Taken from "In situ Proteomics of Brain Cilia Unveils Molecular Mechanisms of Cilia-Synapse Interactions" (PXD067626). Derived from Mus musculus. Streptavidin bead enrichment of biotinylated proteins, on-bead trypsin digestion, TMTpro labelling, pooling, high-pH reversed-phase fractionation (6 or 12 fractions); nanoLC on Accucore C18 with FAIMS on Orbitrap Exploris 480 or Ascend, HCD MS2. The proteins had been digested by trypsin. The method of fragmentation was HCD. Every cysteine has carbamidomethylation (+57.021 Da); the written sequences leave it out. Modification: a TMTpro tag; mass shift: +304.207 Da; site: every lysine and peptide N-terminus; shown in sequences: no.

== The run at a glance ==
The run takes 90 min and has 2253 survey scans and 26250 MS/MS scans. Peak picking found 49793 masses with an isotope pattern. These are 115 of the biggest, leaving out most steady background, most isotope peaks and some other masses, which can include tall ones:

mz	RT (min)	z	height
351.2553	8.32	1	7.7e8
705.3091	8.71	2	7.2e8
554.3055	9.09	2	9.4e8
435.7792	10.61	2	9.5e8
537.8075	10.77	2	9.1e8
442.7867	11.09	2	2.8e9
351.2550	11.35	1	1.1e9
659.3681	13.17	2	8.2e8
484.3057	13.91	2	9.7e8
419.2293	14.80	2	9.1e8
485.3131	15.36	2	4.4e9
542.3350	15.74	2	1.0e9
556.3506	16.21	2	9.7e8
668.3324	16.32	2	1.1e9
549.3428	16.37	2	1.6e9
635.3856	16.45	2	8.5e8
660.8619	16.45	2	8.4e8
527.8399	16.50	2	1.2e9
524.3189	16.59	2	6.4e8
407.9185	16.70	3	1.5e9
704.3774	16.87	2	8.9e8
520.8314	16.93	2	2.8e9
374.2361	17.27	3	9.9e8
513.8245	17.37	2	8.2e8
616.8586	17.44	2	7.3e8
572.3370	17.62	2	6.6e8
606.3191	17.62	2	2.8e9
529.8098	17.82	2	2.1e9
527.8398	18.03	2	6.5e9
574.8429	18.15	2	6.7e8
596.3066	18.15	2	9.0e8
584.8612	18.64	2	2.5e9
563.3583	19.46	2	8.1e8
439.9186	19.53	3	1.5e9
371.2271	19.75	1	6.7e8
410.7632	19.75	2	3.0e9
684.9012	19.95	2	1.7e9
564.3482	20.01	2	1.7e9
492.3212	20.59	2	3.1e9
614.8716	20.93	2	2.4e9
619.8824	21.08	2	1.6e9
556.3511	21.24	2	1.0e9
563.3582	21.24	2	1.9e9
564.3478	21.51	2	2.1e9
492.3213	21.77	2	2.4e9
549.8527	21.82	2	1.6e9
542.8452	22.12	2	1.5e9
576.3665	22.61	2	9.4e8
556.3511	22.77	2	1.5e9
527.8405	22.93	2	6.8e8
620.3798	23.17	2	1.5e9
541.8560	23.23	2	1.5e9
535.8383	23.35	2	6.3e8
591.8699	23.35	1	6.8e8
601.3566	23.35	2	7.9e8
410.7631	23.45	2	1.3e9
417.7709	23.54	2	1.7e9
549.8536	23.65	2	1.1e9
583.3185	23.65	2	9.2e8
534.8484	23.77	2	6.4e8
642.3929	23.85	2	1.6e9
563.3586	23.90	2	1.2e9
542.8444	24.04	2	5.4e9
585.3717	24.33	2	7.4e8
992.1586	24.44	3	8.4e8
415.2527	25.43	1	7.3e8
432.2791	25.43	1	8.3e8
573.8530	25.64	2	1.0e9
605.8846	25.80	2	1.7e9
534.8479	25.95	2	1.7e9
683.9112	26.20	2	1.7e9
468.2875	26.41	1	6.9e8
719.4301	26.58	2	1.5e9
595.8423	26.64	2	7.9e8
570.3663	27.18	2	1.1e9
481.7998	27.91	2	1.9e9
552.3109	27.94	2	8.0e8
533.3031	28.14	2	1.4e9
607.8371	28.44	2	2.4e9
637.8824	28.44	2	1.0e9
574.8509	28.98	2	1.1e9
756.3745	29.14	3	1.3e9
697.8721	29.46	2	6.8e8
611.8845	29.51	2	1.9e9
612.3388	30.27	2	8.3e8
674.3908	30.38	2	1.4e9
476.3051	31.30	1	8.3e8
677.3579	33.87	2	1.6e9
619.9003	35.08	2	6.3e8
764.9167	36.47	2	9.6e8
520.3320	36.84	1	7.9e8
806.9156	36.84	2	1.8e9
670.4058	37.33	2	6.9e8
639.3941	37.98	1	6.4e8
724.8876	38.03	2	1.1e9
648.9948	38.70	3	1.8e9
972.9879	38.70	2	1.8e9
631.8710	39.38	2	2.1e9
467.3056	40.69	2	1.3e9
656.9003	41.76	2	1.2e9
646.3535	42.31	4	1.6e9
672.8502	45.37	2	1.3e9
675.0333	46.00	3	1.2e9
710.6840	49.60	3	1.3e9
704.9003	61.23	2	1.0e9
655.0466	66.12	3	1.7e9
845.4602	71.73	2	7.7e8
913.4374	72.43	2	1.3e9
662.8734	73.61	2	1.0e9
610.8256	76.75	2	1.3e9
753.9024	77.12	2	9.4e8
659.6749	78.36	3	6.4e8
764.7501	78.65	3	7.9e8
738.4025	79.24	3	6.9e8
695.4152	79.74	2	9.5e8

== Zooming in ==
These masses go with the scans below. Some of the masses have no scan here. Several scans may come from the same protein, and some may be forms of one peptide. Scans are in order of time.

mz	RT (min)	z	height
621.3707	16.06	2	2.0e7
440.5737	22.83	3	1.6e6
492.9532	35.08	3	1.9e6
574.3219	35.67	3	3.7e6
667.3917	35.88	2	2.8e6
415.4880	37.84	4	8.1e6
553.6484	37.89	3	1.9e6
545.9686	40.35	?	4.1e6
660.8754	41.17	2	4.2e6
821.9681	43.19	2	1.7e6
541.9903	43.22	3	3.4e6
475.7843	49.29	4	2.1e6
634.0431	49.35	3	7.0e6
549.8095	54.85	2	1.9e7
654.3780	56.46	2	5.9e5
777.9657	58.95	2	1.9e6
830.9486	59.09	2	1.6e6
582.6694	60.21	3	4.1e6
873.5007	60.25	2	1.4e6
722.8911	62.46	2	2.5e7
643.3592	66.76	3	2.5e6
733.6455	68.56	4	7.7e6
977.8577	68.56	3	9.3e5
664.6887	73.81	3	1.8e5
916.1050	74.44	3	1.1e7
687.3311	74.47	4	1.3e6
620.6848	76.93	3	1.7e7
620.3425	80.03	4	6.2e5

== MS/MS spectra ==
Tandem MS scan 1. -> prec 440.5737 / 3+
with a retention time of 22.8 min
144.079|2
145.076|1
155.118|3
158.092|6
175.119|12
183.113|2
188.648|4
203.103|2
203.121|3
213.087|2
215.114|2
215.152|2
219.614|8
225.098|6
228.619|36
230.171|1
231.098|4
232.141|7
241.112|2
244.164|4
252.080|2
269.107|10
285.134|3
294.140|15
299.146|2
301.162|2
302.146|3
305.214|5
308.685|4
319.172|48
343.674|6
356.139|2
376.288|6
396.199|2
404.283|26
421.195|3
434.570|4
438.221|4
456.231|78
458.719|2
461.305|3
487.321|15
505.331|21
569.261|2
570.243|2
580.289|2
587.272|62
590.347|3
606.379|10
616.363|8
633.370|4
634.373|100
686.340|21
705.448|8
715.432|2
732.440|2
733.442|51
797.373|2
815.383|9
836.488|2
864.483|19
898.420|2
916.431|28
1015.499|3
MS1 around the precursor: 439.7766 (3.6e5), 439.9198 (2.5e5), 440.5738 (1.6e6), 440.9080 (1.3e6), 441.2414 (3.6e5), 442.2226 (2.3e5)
Likeliest peptide: VTEVMHSGR (99%)
From: Dedicator of cytokinesis protein 9 (Dock9, Q8BIK4)
Fragment matches:
y1-NH3 158.092
y1 175.119
int(TE-CO) 203.103
int(TE-H2O) 213.087
y2-NH3 215.114
y4-H2O 2+ 219.614
int(HS) 225.098
y4 2+ 228.619
int(TE) 231.098
y2 232.141
int(MH-CO) 241.112
int(MH) 269.107
y5-H2O 2+ 285.134
y5 2+ 294.140
y3-H2O 301.162
y3-NH3 302.146
whole tag 305.214
y3 319.172
y6 2+ 343.674
int(MHS) 356.139
a1 376.288
b1 404.283
prec-H2O 3+ 434.570
y4-H2O 438.221
y4 456.231
y8 2+ 458.719
b2-H2O 487.321
b2 505.331
y5-H2O 569.261
y5-NH3 570.243
y5 587.272
a3 606.379
b3-H2O 616.363
b3 634.373
y6 686.340
a4 705.448
b4-H2O 715.432
b4 733.442
y7-H2O 797.373
y7 815.383
a5 836.488
b5 864.483
y8-H2O 898.420
y8 916.431

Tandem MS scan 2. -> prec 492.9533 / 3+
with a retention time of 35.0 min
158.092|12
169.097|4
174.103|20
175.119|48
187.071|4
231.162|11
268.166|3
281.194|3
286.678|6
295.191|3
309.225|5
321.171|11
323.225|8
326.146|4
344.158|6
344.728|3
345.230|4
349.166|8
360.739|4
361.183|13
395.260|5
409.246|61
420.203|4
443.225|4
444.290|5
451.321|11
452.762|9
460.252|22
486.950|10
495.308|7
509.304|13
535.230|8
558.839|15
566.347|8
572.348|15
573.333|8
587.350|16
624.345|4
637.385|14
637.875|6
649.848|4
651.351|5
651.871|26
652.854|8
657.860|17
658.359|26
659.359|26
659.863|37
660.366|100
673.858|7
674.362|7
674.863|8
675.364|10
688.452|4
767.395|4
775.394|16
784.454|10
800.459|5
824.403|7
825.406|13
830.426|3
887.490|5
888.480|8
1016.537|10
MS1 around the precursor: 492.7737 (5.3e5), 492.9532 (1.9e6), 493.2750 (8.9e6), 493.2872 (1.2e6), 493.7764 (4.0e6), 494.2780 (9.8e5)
Likeliest peptide: RQLDSIVGER (99%)
From: Keratin, type II cytoskeletal 5 (KRT5, P13647, Homo sapiens) (or a close relative), a common contaminant
Fragment matches:
y1-NH3 158.092
y1 175.119
int(GE) 187.071
b1 2+ 231.162
b2-NH3 2+ 286.678
b2 2+ 295.191
y3-NH3 344.158
y3 361.183
b4 2+ 409.246
y4-NH3 443.225
b5 2+ 452.762
y4 460.252
prec-H2O 3+ 486.950
b6 2+ 509.304
b7 2+ 558.839
b2-NH3 572.348
y5 573.333
b8 2+ 587.350
b9 2+ 651.871
y6 660.366
y7 775.394
b4-NH3 800.459
b5-NH3 887.490
y8 888.480
y9 1016.537

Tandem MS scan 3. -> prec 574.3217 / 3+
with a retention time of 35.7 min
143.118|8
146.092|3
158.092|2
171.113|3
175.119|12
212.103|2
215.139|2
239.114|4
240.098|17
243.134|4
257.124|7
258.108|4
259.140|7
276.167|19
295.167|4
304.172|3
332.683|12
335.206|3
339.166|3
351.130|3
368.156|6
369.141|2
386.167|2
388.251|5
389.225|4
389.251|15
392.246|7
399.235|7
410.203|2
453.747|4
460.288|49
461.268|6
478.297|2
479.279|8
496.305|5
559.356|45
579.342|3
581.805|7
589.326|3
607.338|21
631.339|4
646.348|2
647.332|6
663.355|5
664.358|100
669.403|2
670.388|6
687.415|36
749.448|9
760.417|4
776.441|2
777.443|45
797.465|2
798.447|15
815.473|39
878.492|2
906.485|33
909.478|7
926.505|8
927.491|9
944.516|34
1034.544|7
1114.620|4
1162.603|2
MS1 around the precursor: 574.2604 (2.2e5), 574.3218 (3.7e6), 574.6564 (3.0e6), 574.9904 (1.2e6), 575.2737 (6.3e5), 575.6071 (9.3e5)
Likeliest peptide: SSQGLEQQVAITR (99%)
From: 2-oxoglutarate dehydrogenase-like, mitochondrial (Ogdhl, B2RXT3)
Fragment matches:
int(GL-CO) 143.118
y1-NH3 158.092
int(GL) 171.113
y1 175.119
int(IT) 215.139
int(EQ-H2O) 240.098
int(LE) 243.134
int(QQ) 257.124
int(EQ) 258.108
y2-NH3 259.140
y2 276.167
y6-H2O 2+ 335.206
int(EQQ-H2O) 368.156
int(EQQ) 386.167
y3 389.251
b1 392.246
y7-H2O 2+ 399.235
y4 460.288
b2-H2O 461.268
b2 479.279
y5 559.356
a3 579.342
b3-H2O 589.326
b3 607.338
b4-H2O 646.348
b4-NH3 647.332
b4 664.358
y6-H2O 669.403
y6-NH3 670.388
y6 687.415
a5 749.448
b5-NH3 760.417
b5 777.443
y7-H2O 797.465
y7-NH3 798.447
y7 815.473
a6 878.492
b6 906.485
y8-H2O 926.505
y8-NH3 927.491
y8 944.516
b7 1034.544
y10 1114.620
b8 1162.603

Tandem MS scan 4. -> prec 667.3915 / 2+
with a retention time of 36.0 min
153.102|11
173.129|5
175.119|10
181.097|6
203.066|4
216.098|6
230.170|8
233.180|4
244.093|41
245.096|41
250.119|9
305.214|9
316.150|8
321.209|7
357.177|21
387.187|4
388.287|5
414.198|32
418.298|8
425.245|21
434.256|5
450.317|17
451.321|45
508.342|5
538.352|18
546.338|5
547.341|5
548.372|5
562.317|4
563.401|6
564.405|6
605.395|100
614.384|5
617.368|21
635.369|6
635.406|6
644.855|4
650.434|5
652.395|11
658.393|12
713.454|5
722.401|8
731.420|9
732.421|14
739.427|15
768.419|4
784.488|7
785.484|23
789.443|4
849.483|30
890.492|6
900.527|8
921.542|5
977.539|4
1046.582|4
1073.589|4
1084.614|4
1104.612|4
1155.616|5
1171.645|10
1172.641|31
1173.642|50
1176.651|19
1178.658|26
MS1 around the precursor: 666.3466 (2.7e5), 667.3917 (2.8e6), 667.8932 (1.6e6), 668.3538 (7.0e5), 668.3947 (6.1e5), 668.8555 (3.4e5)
Likeliest peptide: EQLNTVGLR (90%)
From: Serine/threonine-protein kinase TBK1 (Tbk1, Q9WUN2)
Fragment matches:
y1 175.119
whole tag 305.214
b1 434.256
b2 562.317
prec-H2O 2+ 658.393
b4 789.443
b5 890.492
y8 900.527
b7 1046.582

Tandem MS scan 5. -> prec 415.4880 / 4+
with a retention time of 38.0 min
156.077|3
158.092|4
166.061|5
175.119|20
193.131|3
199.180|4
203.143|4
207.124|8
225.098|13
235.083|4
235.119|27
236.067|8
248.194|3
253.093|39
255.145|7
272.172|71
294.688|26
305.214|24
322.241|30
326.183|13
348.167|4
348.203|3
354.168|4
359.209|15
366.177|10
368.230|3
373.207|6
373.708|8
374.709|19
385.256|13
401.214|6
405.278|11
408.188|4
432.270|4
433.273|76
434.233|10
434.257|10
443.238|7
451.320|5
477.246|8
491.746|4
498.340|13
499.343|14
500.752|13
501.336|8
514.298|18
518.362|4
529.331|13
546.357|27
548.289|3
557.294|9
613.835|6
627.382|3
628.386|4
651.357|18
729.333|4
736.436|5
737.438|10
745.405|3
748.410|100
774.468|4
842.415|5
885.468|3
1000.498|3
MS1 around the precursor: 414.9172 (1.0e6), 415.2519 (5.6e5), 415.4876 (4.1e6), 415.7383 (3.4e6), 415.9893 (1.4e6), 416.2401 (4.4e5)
Likeliest peptide: QLIDHPHLEPR (99%)
From: Serine/threonine-protein phosphatase 2A activator (Ptpa, P58389)
Fragment matches:
y1-NH3 158.092
y1 175.119
int(HP-CO) 207.124
int(DH-CO) 225.098
int(HP) 235.119
int(DH) 253.093
y2-NH3 255.145
y2 272.172
whole tag 305.214
y5 2+ 326.183
int(PHL) 348.203
int(IDH) 366.177
y6 2+ 374.709
y3 401.214
a1 405.278
b1 433.273
y7-H2O 2+ 434.233
y7 2+ 443.238
int(PHLE) 477.246
y8-H2O 2+ 491.746
y8 2+ 500.752
y4 514.298
a2 518.362
b2-NH3 529.331
b2 546.357
y9-H2O 2+ 548.289
y9 2+ 557.294
y10 2+ 613.835
y5 651.357
y6 748.410
b4 774.468
y7 885.468
y8 1000.498

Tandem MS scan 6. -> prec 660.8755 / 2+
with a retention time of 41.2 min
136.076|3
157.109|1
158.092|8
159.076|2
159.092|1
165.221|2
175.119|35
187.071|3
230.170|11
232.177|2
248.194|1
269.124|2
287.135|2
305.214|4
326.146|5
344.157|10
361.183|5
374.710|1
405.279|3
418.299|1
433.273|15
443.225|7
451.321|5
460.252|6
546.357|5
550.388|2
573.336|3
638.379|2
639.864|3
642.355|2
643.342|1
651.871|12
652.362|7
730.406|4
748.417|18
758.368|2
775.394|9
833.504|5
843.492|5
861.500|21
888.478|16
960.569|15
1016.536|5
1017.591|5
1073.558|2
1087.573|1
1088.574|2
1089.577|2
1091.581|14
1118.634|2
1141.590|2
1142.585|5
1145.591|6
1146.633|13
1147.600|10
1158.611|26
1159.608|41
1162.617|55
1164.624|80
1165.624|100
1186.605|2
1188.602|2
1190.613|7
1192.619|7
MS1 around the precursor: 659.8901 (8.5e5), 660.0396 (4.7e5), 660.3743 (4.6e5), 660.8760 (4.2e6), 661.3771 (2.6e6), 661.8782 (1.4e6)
Compared with scan 2, the neutral mass is about 156.10 Da lighter. Shared peaks include scan 2's y1, y3, y4, y5, y7 and y8.
Likeliest peptide: QLDSIVGER (99%)
From: Keratin, type II cytoskeletal 5 (KRT5, P13647, Homo sapiens) (or a close relative), a common contaminant
Fragment matches:
y1-H2O 157.109
y1-NH3 158.092
y1 175.119
y2-NH3 287.135
whole tag 305.214
y3-NH3 344.157
y3 361.183
a1 405.279
b1 433.273
y4-NH3 443.225
y4 460.252
b2 546.357
y5 573.336
y6-H2O 642.355
y6-NH3 643.342
prec-H2O 2+ 651.871
prec-NH3 2+ 652.362
b4-H2O 730.406
b4 748.417
y7-NH3 758.368
y7 775.394
a5 833.504
b5-H2O 843.492
b5 861.500
y8 888.478
b6 960.569
b7 1017.591
a8 1118.634
b8 1146.633

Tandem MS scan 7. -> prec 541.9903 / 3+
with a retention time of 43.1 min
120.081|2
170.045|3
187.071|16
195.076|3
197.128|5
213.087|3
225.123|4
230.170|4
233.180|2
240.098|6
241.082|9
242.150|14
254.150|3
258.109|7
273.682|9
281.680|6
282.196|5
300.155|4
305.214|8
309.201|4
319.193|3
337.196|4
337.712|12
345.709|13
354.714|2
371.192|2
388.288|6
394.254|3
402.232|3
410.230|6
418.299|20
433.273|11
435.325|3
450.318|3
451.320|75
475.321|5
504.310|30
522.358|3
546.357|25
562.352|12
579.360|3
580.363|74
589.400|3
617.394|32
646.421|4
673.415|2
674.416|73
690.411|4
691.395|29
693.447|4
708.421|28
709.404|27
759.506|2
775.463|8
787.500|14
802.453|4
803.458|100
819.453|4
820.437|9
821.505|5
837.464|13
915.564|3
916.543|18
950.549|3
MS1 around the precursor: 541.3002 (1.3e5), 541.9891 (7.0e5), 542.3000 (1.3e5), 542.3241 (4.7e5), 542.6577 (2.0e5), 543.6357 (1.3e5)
Likeliest peptide: QALGELQEK (99%)
From: FAD synthase (Flad1, Q8R123)
Fragment matches:
int(GE) 187.071
int(QE-H2O) 240.098
int(LQ) 242.150
int(QE) 258.109
y2-H2O 2+ 281.680
int(LGE) 300.155
whole tag 305.214
y3-H2O 2+ 345.709
y3 2+ 354.714
int(ELQ) 371.192
b1 433.273
y1 451.320
b2 504.310
y2-H2O 562.352
y2 580.363
a3 589.400
b3 617.394
a4 646.421
b4 674.416
y3-H2O 690.411
y3-NH3 691.395
y3 708.421
a5 775.463
b5 803.458
y4 821.505
b6 916.543
y5 950.549

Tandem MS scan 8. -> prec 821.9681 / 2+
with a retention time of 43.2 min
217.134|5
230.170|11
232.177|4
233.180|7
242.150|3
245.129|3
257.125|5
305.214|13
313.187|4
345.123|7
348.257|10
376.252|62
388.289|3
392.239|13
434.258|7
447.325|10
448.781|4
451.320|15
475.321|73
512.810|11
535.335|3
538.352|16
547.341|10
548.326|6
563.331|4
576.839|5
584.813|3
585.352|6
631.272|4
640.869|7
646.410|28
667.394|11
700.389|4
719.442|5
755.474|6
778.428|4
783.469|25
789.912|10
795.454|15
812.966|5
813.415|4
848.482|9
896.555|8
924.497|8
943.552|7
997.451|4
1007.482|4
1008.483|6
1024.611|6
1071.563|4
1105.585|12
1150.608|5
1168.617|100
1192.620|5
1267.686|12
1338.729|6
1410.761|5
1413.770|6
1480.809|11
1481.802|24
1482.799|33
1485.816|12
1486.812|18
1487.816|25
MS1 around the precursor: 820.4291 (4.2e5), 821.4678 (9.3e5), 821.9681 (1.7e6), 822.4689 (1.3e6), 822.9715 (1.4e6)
Likeliest peptide: AVPFEQESK (99%)
From: Metabotropic glutamate receptor 2 (Grm2, Q14BI2)
Fragment matches:
int(PF-CO) 217.134
int(PF) 245.129
whole tag 305.214
a1 348.257
b1 376.252
a2 447.325
y1 451.320
b2 475.321
y2 538.352
y7 2+ 584.813
int(PFEQE) 631.272
y3 667.394
b4 719.442
y4-NH3 778.428
y4 795.454
prec-H2O 2+ 812.966
b5 848.482
y5 924.497
y6 1071.563
b7 1105.585
y7-H2O 1150.608
y7 1168.617
b8 1192.620
y8 1267.686

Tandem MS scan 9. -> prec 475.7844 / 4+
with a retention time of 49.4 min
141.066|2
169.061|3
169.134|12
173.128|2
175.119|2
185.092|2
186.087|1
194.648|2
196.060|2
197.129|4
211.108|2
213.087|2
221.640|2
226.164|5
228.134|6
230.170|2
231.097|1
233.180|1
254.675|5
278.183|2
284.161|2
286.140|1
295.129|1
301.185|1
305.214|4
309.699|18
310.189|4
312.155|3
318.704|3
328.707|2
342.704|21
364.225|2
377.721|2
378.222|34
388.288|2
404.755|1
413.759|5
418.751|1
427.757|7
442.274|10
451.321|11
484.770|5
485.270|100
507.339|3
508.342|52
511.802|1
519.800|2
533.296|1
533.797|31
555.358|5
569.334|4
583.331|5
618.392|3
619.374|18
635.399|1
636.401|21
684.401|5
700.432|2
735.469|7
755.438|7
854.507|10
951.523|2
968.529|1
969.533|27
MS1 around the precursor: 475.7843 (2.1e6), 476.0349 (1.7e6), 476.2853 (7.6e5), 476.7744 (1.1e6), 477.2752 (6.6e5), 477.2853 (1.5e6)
Likeliest peptide: HLEAVDPVVQGK (99%)
From: 2-oxoglutarate dehydrogenase-like, mitochondrial (Ogdhl, B2RXT3)
Fragment matches:
int(PV-CO) 169.134
int(DP-CO) 185.092
int(QG) 186.087
int(PV) 197.129
int(DP) 213.087
b1 2+ 221.640
y1 2+ 226.164
int(VQ) 228.134
y2 2+ 254.675
b2 2+ 278.183
int(AVD) 286.140
whole tag 305.214
y3-NH3 2+ 310.189
int(VDP) 312.155
y3 2+ 318.704
b3 2+ 342.704
b4 2+ 378.222
b5-H2O 2+ 418.751
b5 2+ 427.757
b1 442.274
y1 451.321
b6 2+ 485.270
y2 508.342
b7 2+ 533.797
b2 555.358
b8 2+ 583.331
y3-H2O 618.392
y3-NH3 619.374
y3 636.401
b3 684.401
y4 735.469
b4 755.438
b5 854.507
b6-H2O 951.523
b6 969.533

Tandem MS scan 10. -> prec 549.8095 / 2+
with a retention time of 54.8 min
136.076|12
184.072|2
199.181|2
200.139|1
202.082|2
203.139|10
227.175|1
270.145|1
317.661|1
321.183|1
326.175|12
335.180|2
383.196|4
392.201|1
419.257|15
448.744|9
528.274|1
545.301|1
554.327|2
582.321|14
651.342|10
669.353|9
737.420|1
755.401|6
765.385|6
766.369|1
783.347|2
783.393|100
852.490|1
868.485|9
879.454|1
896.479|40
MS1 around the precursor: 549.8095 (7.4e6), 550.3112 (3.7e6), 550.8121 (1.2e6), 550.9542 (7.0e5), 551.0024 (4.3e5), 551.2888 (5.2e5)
Likeliest peptide: NYSNLLA (98%)
From: Metaxin-2 (Mtx2, O88441)
Fragment matches:
imm Y 136.076
int(SN-H2O) 184.072
int(LL-CO) 199.181
int(SN) 202.082
y2 203.139
int(LL) 227.175
b1 419.257
a2 554.327
b2 582.321
b3-H2O 651.342
b3 669.353
a4 755.401
b4-H2O 765.385
b4-NH3 766.369
b4 783.393
a5 868.485
b5-NH3 879.454
b5 896.479

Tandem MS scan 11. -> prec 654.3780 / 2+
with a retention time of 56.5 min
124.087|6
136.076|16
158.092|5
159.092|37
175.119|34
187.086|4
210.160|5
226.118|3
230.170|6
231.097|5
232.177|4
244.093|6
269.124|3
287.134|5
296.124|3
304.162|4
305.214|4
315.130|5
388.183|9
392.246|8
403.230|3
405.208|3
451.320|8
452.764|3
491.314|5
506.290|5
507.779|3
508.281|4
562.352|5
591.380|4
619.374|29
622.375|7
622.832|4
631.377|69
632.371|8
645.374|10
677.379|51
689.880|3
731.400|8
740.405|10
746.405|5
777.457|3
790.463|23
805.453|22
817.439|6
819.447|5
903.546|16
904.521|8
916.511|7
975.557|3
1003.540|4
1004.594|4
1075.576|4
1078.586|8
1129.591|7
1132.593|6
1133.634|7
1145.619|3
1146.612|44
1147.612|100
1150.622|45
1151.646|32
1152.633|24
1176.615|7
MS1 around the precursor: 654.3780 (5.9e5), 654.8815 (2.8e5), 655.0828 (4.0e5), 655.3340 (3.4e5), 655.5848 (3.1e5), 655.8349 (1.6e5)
Likeliest peptide: SVADLITER (99%)
From: Exocyst complex component 3-like protein 4 (Exoc3l4, Q6DIA2)
Fragment matches:
y1-NH3 158.092
y1 175.119
y2-NH3 287.134
y2 304.162
whole tag 305.214
y3-NH3 388.183
b1 392.246
y3 405.208
b2 491.314
b3 562.352
y5 631.377
prec-H2O 2+ 645.374
b4 677.379
y6 746.405
b5 790.463
y7 817.439
b6 903.546
y8 916.511
b7 1004.594
b8 1133.634

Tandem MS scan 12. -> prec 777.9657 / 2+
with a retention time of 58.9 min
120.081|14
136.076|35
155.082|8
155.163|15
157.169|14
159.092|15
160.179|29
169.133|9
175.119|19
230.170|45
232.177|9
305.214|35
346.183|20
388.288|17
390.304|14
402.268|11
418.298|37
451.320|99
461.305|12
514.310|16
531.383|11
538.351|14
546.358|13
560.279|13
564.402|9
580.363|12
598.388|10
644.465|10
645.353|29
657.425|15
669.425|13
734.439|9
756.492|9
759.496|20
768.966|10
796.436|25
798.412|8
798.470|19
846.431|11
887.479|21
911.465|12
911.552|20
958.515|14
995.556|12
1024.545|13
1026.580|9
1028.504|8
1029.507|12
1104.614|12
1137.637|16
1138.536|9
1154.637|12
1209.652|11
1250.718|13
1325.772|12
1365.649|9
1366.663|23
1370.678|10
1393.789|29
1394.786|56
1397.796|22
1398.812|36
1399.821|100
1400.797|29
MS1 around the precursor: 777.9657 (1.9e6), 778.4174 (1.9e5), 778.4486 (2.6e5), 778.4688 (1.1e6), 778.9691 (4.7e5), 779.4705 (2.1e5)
Likeliest peptide: LILDSEEK (99%)
From: FAD synthase (Flad1, Q8R123)
Fragment matches:
whole tag 305.214
a1 390.304
b1 418.298
y1 451.320
b2 531.383
y2 580.363
b3 644.465
b4 759.496
prec-H2O 2+ 768.966
y4 796.436
y5 911.465
y6 1024.545
b7 1104.614
y7 1137.637

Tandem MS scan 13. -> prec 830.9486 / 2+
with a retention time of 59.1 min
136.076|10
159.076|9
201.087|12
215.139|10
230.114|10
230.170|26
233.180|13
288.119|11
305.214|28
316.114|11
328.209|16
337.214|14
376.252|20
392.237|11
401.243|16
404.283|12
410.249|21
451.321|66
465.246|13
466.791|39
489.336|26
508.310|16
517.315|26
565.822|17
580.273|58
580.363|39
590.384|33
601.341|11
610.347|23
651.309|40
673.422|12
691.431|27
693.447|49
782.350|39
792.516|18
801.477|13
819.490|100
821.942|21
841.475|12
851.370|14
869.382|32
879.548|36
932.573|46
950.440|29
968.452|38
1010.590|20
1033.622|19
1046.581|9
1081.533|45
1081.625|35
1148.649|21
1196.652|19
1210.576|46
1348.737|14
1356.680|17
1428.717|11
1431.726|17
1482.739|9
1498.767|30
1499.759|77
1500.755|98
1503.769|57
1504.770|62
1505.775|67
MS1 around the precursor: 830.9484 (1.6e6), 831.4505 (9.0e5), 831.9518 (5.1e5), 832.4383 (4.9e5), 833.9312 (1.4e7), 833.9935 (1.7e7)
Likeliest peptide: CDAMSVLEK (99%)
From: Cytoplasmic dynein 1 light intermediate chain 2 (Dync1li2, Q6PDL0)
Fragment matches:
whole tag 305.214
y1 451.321
b1 465.246
b2 580.273
y2 580.363
b3 651.309
y3 693.447
b4 782.350
y4 792.516
prec-H2O 2+ 821.942
b5-H2O 851.370
b5 869.382
y5 879.548
b6-H2O 950.440
b6 968.452
y6 1010.590
b7 1081.533
y7 1081.625
y8 1196.652
b8 1210.576

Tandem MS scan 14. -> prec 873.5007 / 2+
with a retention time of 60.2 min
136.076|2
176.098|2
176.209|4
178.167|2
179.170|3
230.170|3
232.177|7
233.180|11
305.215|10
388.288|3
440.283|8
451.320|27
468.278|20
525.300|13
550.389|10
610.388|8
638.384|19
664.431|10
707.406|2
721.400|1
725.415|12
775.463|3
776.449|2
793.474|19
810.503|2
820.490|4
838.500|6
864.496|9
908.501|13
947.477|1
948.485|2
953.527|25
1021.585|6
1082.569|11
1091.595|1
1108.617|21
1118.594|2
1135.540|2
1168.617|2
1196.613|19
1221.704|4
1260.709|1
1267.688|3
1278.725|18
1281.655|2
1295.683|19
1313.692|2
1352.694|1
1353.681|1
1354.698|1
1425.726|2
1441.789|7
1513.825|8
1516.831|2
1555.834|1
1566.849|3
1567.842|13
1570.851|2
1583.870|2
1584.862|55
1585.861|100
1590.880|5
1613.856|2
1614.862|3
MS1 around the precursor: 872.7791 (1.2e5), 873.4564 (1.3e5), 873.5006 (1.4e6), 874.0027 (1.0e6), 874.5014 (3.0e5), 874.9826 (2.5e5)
Likeliest peptide: YGISLDENVK (99%)
From: Ryanodine receptor 3 (Ryr3, A2AGL3)
Fragment matches:
imm Y 136.076
whole tag 305.215
a1 440.283
y1 451.320
b1 468.278
b2 525.300
y2 550.389
a3 610.388
b3 638.384
y3 664.431
b4-H2O 707.406
b4 725.415
y4-H2O 775.463
y4-NH3 776.449
y4 793.474
a5 810.503
b5-H2O 820.490
b5 838.500
prec-H2O 2+ 864.496
y5 908.501
b6 953.527
y6 1021.585
b7 1082.569
y7-NH3 1091.595
y7 1108.617
a8 1168.617
b8 1196.613
y8 1221.704
y9-H2O 1260.709
a9 1267.688
y9 1278.725
b9 1295.683

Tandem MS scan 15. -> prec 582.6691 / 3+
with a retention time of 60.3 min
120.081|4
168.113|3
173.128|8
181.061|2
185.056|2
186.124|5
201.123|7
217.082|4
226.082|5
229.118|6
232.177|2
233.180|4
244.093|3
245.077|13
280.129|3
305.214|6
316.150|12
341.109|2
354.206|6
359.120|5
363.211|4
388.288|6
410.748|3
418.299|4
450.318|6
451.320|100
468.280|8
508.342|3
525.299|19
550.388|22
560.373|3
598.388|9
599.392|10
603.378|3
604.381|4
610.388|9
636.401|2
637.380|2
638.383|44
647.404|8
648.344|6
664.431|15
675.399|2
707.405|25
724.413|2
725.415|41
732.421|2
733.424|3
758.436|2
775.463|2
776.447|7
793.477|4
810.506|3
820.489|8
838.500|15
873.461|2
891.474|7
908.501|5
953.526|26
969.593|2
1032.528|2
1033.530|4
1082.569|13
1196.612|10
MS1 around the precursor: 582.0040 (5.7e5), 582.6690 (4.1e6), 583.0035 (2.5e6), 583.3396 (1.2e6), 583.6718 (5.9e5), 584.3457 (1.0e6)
Same neutral mass as scan 14, in a different charge state and at about the same time. Recurring here: scan 14's b6, b7, b8, y1, y2, y3, y4 and y5.
Likeliest peptide: YGISLDENVK (99%)
From: Ryanodine receptor 3 (Ryr3, A2AGL3)
Fragment matches:
int(IS-CO) 173.128
int(IS) 201.123
int(DE-CO) 217.082
int(EN-H2O) 226.082
int(LD) 229.118
int(EN) 244.093
int(DE) 245.077
whole tag 305.214
int(SLD) 316.150
int(DEN-H2O) 341.109
int(DEN) 359.120
y1 451.320
b1 468.280
b2 525.299
y2 550.388
a3 610.388
b3 638.383
y3-NH3 647.404
y3 664.431
b4-H2O 707.405
b4 725.415
y4-H2O 775.463
y4-NH3 776.447
y4 793.477
a5 810.506
b5-H2O 820.489
b5 838.500
y5-NH3 891.474
y5 908.501
b6 953.526
b7 1082.569
b8 1196.612

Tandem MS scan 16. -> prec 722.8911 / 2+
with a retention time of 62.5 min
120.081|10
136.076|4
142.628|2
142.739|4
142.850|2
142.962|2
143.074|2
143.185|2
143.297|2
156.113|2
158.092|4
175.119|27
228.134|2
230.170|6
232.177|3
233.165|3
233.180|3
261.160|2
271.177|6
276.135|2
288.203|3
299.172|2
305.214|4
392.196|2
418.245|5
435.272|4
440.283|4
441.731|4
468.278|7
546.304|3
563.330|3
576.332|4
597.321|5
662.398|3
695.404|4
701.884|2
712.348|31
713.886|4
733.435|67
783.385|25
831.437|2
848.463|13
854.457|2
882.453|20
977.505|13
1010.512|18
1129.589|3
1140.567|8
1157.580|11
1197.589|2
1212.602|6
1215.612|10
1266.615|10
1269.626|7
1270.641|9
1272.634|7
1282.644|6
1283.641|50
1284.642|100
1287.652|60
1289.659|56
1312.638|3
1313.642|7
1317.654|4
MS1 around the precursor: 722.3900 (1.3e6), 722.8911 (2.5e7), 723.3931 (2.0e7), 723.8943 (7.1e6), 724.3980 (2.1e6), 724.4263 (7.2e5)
Likeliest peptide: YEDAVQFIR (99%)
From: Protein tyrosine phosphatase type IVA 1 (Ptp4a1, Q63739) (or a close relative)
Fragment matches:
imm F 120.081
imm Y 136.076
y1-NH3 158.092
y1 175.119
int(VQ) 228.134
int(FI-CO) 233.165
int(FI) 261.160
y2-NH3 271.177
int(QF) 276.135
y2 288.203
int(AVQ) 299.172
whole tag 305.214
y3-NH3 418.245
y3 435.272
a1 440.283
b1 468.278
y4-NH3 546.304
y4 563.330
b2 597.321
y5 662.398
b3 712.348
prec-H2O 2+ 713.886
y6 733.435
b4 783.385
y7-NH3 831.437
y7 848.463
a5 854.457
b5 882.453
y8 977.505
b6 1010.512
a7 1129.589
b7 1157.580

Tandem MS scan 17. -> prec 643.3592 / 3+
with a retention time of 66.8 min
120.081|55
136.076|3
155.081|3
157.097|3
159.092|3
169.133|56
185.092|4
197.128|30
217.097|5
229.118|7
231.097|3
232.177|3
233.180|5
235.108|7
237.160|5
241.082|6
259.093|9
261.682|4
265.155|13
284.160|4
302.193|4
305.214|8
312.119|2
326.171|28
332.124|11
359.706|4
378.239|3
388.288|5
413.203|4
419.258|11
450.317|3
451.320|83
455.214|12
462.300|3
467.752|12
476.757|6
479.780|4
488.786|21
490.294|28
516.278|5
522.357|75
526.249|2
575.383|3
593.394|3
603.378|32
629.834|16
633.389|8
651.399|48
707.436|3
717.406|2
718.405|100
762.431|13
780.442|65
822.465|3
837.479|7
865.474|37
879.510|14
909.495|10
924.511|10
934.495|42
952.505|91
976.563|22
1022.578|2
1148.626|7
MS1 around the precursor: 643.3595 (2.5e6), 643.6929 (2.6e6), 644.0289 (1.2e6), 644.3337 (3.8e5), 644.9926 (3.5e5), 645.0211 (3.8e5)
Likeliest peptide: NALDFSPVEEAK (99%)
From: Ryanodine receptor 3 (Ryr3, A2AGL3)
Fragment matches:
imm F 120.081
int(SP-CO) 157.097
int(PV-CO) 169.133
int(SP) 185.092
int(PV) 197.128
int(FS-H2O) 217.097
int(LD) 229.118
int(EE-CO) 231.097
int(FS) 235.108
int(EE-H2O) 241.082
int(EE) 259.093
y2 2+ 261.682
int(SPV) 284.160
whole tag 305.214
int(PVE) 326.171
int(SPVE) 413.203
b1 419.258
y1 451.320
int(PVEE) 455.214
a2 462.300
y6-H2O 2+ 479.780
y6 2+ 488.786
b2 490.294
y2 522.357
int(PVEEA) 526.249
a3 575.383
b3 603.378
y3-H2O 633.389
y3 651.399
b4 718.405
y4-H2O 762.431
y4 780.442
a5 837.479
b5 865.474
y5 879.510
a6 924.511
b6-H2O 934.495
b6 952.505
y6 976.563
b8 1148.626

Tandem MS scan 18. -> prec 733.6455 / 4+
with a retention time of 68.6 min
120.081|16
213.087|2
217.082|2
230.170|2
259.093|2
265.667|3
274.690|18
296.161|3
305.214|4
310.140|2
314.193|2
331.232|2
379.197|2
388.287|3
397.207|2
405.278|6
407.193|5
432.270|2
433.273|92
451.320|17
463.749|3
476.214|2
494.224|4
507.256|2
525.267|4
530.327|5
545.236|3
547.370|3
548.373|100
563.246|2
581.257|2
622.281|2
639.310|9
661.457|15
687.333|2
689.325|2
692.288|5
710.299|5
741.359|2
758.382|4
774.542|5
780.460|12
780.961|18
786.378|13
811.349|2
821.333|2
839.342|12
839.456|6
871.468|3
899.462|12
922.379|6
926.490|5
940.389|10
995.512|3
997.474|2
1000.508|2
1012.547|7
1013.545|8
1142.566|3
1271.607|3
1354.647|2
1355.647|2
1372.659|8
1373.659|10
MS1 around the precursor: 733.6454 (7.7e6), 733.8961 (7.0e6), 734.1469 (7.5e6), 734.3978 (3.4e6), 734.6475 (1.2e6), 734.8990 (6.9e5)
Likeliest peptide: QPPPDSSEETPPTTQNFIIPK (99%)
From: Serine/threonine-protein phosphatase 2A activator (Ptpa, P58389)
Fragment matches:
imm F 120.081
int(PD) 213.087
int(SE) 217.082
int(EE) 259.093
y2 2+ 274.690
int(TPP) 296.161
whole tag 305.214
int(PPD) 310.140
y3 2+ 331.232
int(TPPT) 397.207
a1 405.278
int(PPPD) 407.193
b1 433.273
y1 451.320
int(PPPDS) 494.224
int(PPTTQ) 525.267
b2 530.327
y2 548.373
int(PPPDSS) 581.257
int(PPTTQN) 639.310
y3 661.457
int(PTTQNF) 689.325
y4 774.542
y11 2+ 780.460
y11 2+ M+1 780.961
b5 839.456
b6 926.490
b7-H2O 995.512
b8 1142.566
b9 1271.607
b10-H2O 1354.647
b10-H2O M+1 1355.647
b10 1372.659
b10 M+1 1373.659

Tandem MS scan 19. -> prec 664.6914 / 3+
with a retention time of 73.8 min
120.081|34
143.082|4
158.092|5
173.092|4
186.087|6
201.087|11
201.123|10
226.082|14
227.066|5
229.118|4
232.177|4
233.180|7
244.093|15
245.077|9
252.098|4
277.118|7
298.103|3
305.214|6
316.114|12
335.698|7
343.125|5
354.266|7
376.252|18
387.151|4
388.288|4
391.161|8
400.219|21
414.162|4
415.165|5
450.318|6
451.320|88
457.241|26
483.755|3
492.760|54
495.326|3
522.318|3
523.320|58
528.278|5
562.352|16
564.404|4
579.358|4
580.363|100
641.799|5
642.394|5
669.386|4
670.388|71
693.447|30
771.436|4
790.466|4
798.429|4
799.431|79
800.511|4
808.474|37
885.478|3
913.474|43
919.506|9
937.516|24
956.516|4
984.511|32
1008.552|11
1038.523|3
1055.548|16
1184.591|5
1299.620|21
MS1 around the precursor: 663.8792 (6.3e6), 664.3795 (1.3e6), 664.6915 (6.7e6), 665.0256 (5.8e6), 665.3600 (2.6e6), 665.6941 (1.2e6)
Likeliest peptide: AFFENAAEDLEK (99%)
From: Ryanodine receptor 3 (Ryr3, A2AGL3)
Fragment matches:
imm F 120.081
int(AA) 143.082
int(NA-CO) 158.092
int(AE-CO) 173.092
int(NA) 186.087
int(AE) 201.087
int(DL-CO) 201.123
int(EN-H2O) 226.082
int(ED-H2O) 227.066
int(DL) 229.118
int(EN) 244.093
int(ED) 245.077
int(FE) 277.118
int(AED-H2O) 298.103
whole tag 305.214
int(AED) 316.114
b1 376.252
int(AAED) 387.151
int(FEN) 391.161
y1 451.320
a2 495.326
b2 523.320
y2-H2O 562.352
y2 580.363
a3 642.394
b3 670.388
y3 693.447
a4 771.436
y4-H2O 790.466
b4 799.431
y4 808.474
a5 885.478
b5 913.474
y5-H2O 919.506
y5 937.516
a6 956.516
b6 984.511
y6 1008.552
b7-NH3 1038.523
b7 1055.548
b8 1184.591
b9 1299.620

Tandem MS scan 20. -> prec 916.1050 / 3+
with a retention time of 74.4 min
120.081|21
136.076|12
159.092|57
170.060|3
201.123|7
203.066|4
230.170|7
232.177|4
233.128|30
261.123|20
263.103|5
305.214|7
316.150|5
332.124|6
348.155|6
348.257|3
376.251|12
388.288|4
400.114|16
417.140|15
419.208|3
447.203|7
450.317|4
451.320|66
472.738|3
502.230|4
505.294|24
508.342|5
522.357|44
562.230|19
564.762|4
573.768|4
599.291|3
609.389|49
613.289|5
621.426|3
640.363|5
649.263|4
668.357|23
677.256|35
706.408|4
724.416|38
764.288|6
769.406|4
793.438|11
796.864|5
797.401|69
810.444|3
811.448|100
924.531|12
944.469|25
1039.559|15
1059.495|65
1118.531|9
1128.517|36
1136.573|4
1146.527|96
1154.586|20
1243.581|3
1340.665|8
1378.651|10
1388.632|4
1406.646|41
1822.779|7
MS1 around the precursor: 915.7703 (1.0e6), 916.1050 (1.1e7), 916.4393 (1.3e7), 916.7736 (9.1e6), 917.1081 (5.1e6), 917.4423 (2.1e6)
Likeliest peptide: AEYEFDSPYWDDISDSAK (99%)
From: Calcium/calmodulin-dependent protein kinase type 1 (Camk1, Q91YS8) (or a close relative)
Fragment matches:
imm F 120.081
imm Y 136.076
imm W 159.092
int(IS) 201.123
int(DS) 203.066
int(PY-CO) 233.128
int(PY) 261.123
int(FD) 263.103
whole tag 305.214
int(DIS) 316.150
int(SPY) 348.155
a1 348.257
b1 376.251
int(WDD) 417.140
int(PYW) 447.203
y1 451.320
b2 505.294
y2 522.357
int(PYWD) 562.230
y3 609.389
a3 640.363
b3 668.357
int(PYWDD) 677.256
y4-H2O 706.408
y4 724.416
a4 769.406
y5-H2O 793.438
b4 797.401
y5 811.448
y6 924.531
b5 944.469
y7 1039.559
b6 1059.495
a7 1118.531
b7-H2O 1128.517
y8-H2O 1136.573
b7 1146.527
y8 1154.586
b8 1243.581
y9 1340.665
a9 1378.651
b9-H2O 1388.632
b9 1406.646
b12 1822.779

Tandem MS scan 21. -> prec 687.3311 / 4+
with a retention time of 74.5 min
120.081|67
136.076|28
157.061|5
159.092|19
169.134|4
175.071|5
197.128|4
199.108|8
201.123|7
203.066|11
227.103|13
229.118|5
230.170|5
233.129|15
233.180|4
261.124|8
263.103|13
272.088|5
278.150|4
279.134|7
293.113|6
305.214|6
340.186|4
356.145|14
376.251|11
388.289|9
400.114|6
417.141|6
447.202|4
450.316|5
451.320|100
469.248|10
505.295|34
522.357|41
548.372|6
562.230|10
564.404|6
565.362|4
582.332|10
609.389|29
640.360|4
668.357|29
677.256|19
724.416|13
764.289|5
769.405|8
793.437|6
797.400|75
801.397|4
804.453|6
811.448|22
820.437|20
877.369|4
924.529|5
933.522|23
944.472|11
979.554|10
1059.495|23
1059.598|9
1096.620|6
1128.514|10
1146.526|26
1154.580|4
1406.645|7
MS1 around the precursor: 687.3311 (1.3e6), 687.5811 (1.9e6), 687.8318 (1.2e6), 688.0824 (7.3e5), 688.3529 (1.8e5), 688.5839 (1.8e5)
Same neutral mass as scan 20, at another charge and at about the same time. Shared peaks include that scan's b9, y1, y2, y3, y4, y5, y6 and y8.
Likeliest peptide: AEYEFDSPYWDDISDSAK (99%)
From: Calcium/calmodulin-dependent protein kinase type 1 (Camk1, Q91YS8) (or a close relative)
Fragment matches:
imm F 120.081
imm Y 136.076
imm W 159.092
int(DS-CO) 175.071
int(IS) 201.123
int(DS) 203.066
int(DI) 229.118
int(PY-CO) 233.129
int(PY) 261.124
int(FD) 263.103
int(EY) 293.113
whole tag 305.214
b1 376.251
int(WDD) 417.141
int(PYW) 447.202
y1 451.320
b2 505.295
y2 522.357
int(PYWD) 562.230
y3 609.389
a3 640.360
b3 668.357
int(PYWDD) 677.256
y4 724.416
a4 769.405
y5-H2O 793.437
b4 797.400
y5 811.448
y6 924.529
b5 944.472
b6 1059.495
b7-H2O 1128.514
b7 1146.526
y8 1154.580
b9 1406.645

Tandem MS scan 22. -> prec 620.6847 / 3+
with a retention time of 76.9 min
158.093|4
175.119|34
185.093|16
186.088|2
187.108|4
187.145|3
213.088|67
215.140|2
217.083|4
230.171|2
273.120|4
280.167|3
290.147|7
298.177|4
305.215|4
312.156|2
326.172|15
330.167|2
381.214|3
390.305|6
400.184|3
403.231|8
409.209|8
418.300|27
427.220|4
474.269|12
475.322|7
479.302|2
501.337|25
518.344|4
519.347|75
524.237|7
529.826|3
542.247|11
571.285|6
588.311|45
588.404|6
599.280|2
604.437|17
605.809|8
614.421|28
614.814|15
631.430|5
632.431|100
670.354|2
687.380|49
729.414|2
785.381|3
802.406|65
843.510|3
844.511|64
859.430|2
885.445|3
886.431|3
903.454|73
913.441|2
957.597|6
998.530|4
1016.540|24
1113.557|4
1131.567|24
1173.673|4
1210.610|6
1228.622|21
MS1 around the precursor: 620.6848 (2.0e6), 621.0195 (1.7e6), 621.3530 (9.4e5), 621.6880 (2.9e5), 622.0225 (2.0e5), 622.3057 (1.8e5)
Likeliest peptide: ITIPDLTDVNAIDR (99%)
From: Gamma-aminobutyric acid receptor subunit beta-2 (Gabrb2, P63137)
Fragment matches:
y1-NH3 158.093
y1 175.119
int(PD-CO) 185.093
int(NA) 186.088
int(TI-CO) 187.145
int(PD) 213.088
int(TI) 215.140
int(TD) 217.083
y2-NH3 273.120
y2 290.147
whole tag 305.215
int(DLT-H2O) 312.156
int(IPD) 326.172
int(DLT) 330.167
a1 390.305
int(DVNA) 400.184
y3 403.231
b1 418.300
int(TIPD) 427.220
y4 474.269
b2-H2O 501.337
b2 519.347
int(PDLTD) 542.247
y5-NH3 571.285
y5 588.311
a3 604.437
y11-H2O 2+ 605.809
b3-H2O 614.421
y11 2+ 614.814
b3 632.431
y6-NH3 670.354
y6 687.380
y7-NH3 785.381
y7 802.406
b5 844.511
y8-H2O 885.445
y8-NH3 886.431
y8 903.454
b6 957.597
y9-H2O 998.530
y9 1016.540
y10-H2O 1113.557
y10 1131.567
b8 1173.673
y11-H2O 1210.610
y11 1228.622

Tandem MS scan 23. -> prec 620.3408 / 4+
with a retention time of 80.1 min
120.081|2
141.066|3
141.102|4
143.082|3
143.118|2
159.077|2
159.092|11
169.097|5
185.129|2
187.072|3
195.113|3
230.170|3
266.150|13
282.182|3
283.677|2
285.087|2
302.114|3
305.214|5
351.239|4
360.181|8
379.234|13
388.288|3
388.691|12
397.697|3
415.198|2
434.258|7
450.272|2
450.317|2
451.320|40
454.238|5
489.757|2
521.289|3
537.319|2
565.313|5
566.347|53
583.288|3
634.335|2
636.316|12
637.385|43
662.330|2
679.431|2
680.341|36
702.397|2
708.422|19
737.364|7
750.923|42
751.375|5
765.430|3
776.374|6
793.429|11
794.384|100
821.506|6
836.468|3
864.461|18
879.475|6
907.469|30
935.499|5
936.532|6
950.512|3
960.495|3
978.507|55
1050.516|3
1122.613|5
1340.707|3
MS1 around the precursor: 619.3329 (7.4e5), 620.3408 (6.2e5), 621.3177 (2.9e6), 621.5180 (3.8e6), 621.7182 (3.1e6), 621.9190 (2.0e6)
Likeliest peptide: ESDTGLAPPALWDLAADK (99%)
From: 26S proteasome regulatory subunit 7 (Psmc2, P46471)
Fragment matches:
int(TG-H2O) 141.066
int(AP-CO) 141.102
int(AA) 143.082
int(TG) 159.077
imm W 159.092
int(AP) 169.097
int(LA) 185.129
int(AD) 187.072
int(PP) 195.113
int(APP) 266.150
int(LAP) 282.182
y2 2+ 283.677
int(WD) 302.114
whole tag 305.214
int(LAPP) 379.234
int(LWD) 415.198
b1 434.258
y1 451.320
b2 521.289
int(PPALW) 565.313
y2 566.347
int(PALWD) 583.288
b3 636.316
y3 637.385
int(PPALWD) 680.341
y10 2+ 702.397
y4 708.422
b4 737.364
y11 2+ 750.923
b5-H2O 776.374
b5 794.384
y5 821.506
a6 879.475
b6 907.469
y6 936.532
a7 950.512
b7-H2O 960.495
b7 978.507
y7 1122.613

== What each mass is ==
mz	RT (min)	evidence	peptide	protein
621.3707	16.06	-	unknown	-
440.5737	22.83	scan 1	VTEVMHSGR	Dock9
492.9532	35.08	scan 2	RQLDSIVGER	KRT5 of Homo sapiens (or a close relative), a contaminant
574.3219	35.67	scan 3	SSQGLEQQVAITR	Ogdhl
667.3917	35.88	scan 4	EQLNTVGLR	Tbk1
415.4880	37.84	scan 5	QLIDHPHLEPR	Ptpa
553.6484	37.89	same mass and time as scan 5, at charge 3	QLIDHPHLEPR	Ptpa
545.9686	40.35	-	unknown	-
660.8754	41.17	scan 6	QLDSIVGER	KRT5 of Homo sapiens (or a close relative), a contaminant
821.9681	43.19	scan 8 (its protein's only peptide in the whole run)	AVPFEQESK	Grm2 (rests on one peptide)
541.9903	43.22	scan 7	QALGELQEK	Flad1
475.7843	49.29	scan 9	HLEAVDPVVQGK	Ogdhl
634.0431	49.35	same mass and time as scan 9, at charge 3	HLEAVDPVVQGK	Ogdhl
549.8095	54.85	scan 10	NYSNLLA	Mtx2
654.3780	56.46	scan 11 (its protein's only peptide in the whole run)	SVADLITER	Exoc3l4 (rests on one peptide)
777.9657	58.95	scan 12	LILDSEEK	Flad1
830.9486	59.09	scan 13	CDAMSVLEK	Dync1li2
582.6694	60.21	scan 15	YGISLDENVK	Ryr3
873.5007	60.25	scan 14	YGISLDENVK	Ryr3
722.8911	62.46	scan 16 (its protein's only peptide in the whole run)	YEDAVQFIR	Ptp4a1 (or a close relative) (rests on one peptide)
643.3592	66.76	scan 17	NALDFSPVEEAK	Ryr3
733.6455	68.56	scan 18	QPPPDSSEETPPTTQNFIIPK	Ptpa
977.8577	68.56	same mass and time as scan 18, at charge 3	QPPPDSSEETPPTTQNFIIPK	Ptpa
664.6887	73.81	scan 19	AFFENAAEDLEK	Ryr3
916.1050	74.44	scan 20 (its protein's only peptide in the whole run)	AEYEFDSPYWDDISDSAK	Camk1 (or a close relative) (rests on one peptide)
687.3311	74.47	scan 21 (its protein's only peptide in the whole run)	AEYEFDSPYWDDISDSAK	Camk1 (or a close relative) (rests on one peptide)
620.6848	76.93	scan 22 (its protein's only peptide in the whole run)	ITIPDLTDVNAIDR	Gabrb2 (rests on one peptide)
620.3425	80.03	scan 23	ESDTGLAPPALWDLAADK	Psmc2

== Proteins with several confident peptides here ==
- Scans 2 and 6: 2 peptides of Keratin, type II cytoskeletal 5 (KRT5, P13647, Homo sapiens), a common contaminant. These scans cover residues 228-237 of its 590 residues.
- Scans 3 and 9: 2 peptides of 2-oxoglutarate dehydrogenase-like, mitochondrial (Ogdhl, B2RXT3). These scans cover residues 363-374 and 903-915 of its 1010 residues.
- Scans 5 and 18: 2 peptides of Serine/threonine-protein phosphatase 2A activator (Ptpa, P58389). These scans cover residues 7-27 and 226-236 of its 323 residues.
- Scans 7 and 12: 2 peptides of FAD synthase (Flad1, Q8R123). These scans cover residues 230-237 and 374-382 of its 492 residues.
- Scans 14, 15, 17 and 19: 3 peptides of Ryanodine receptor 3 (Ryr3, A2AGL3). These scans cover residues 2638-2647, 2953-2964 and 4573-4584 of its 4863 residues.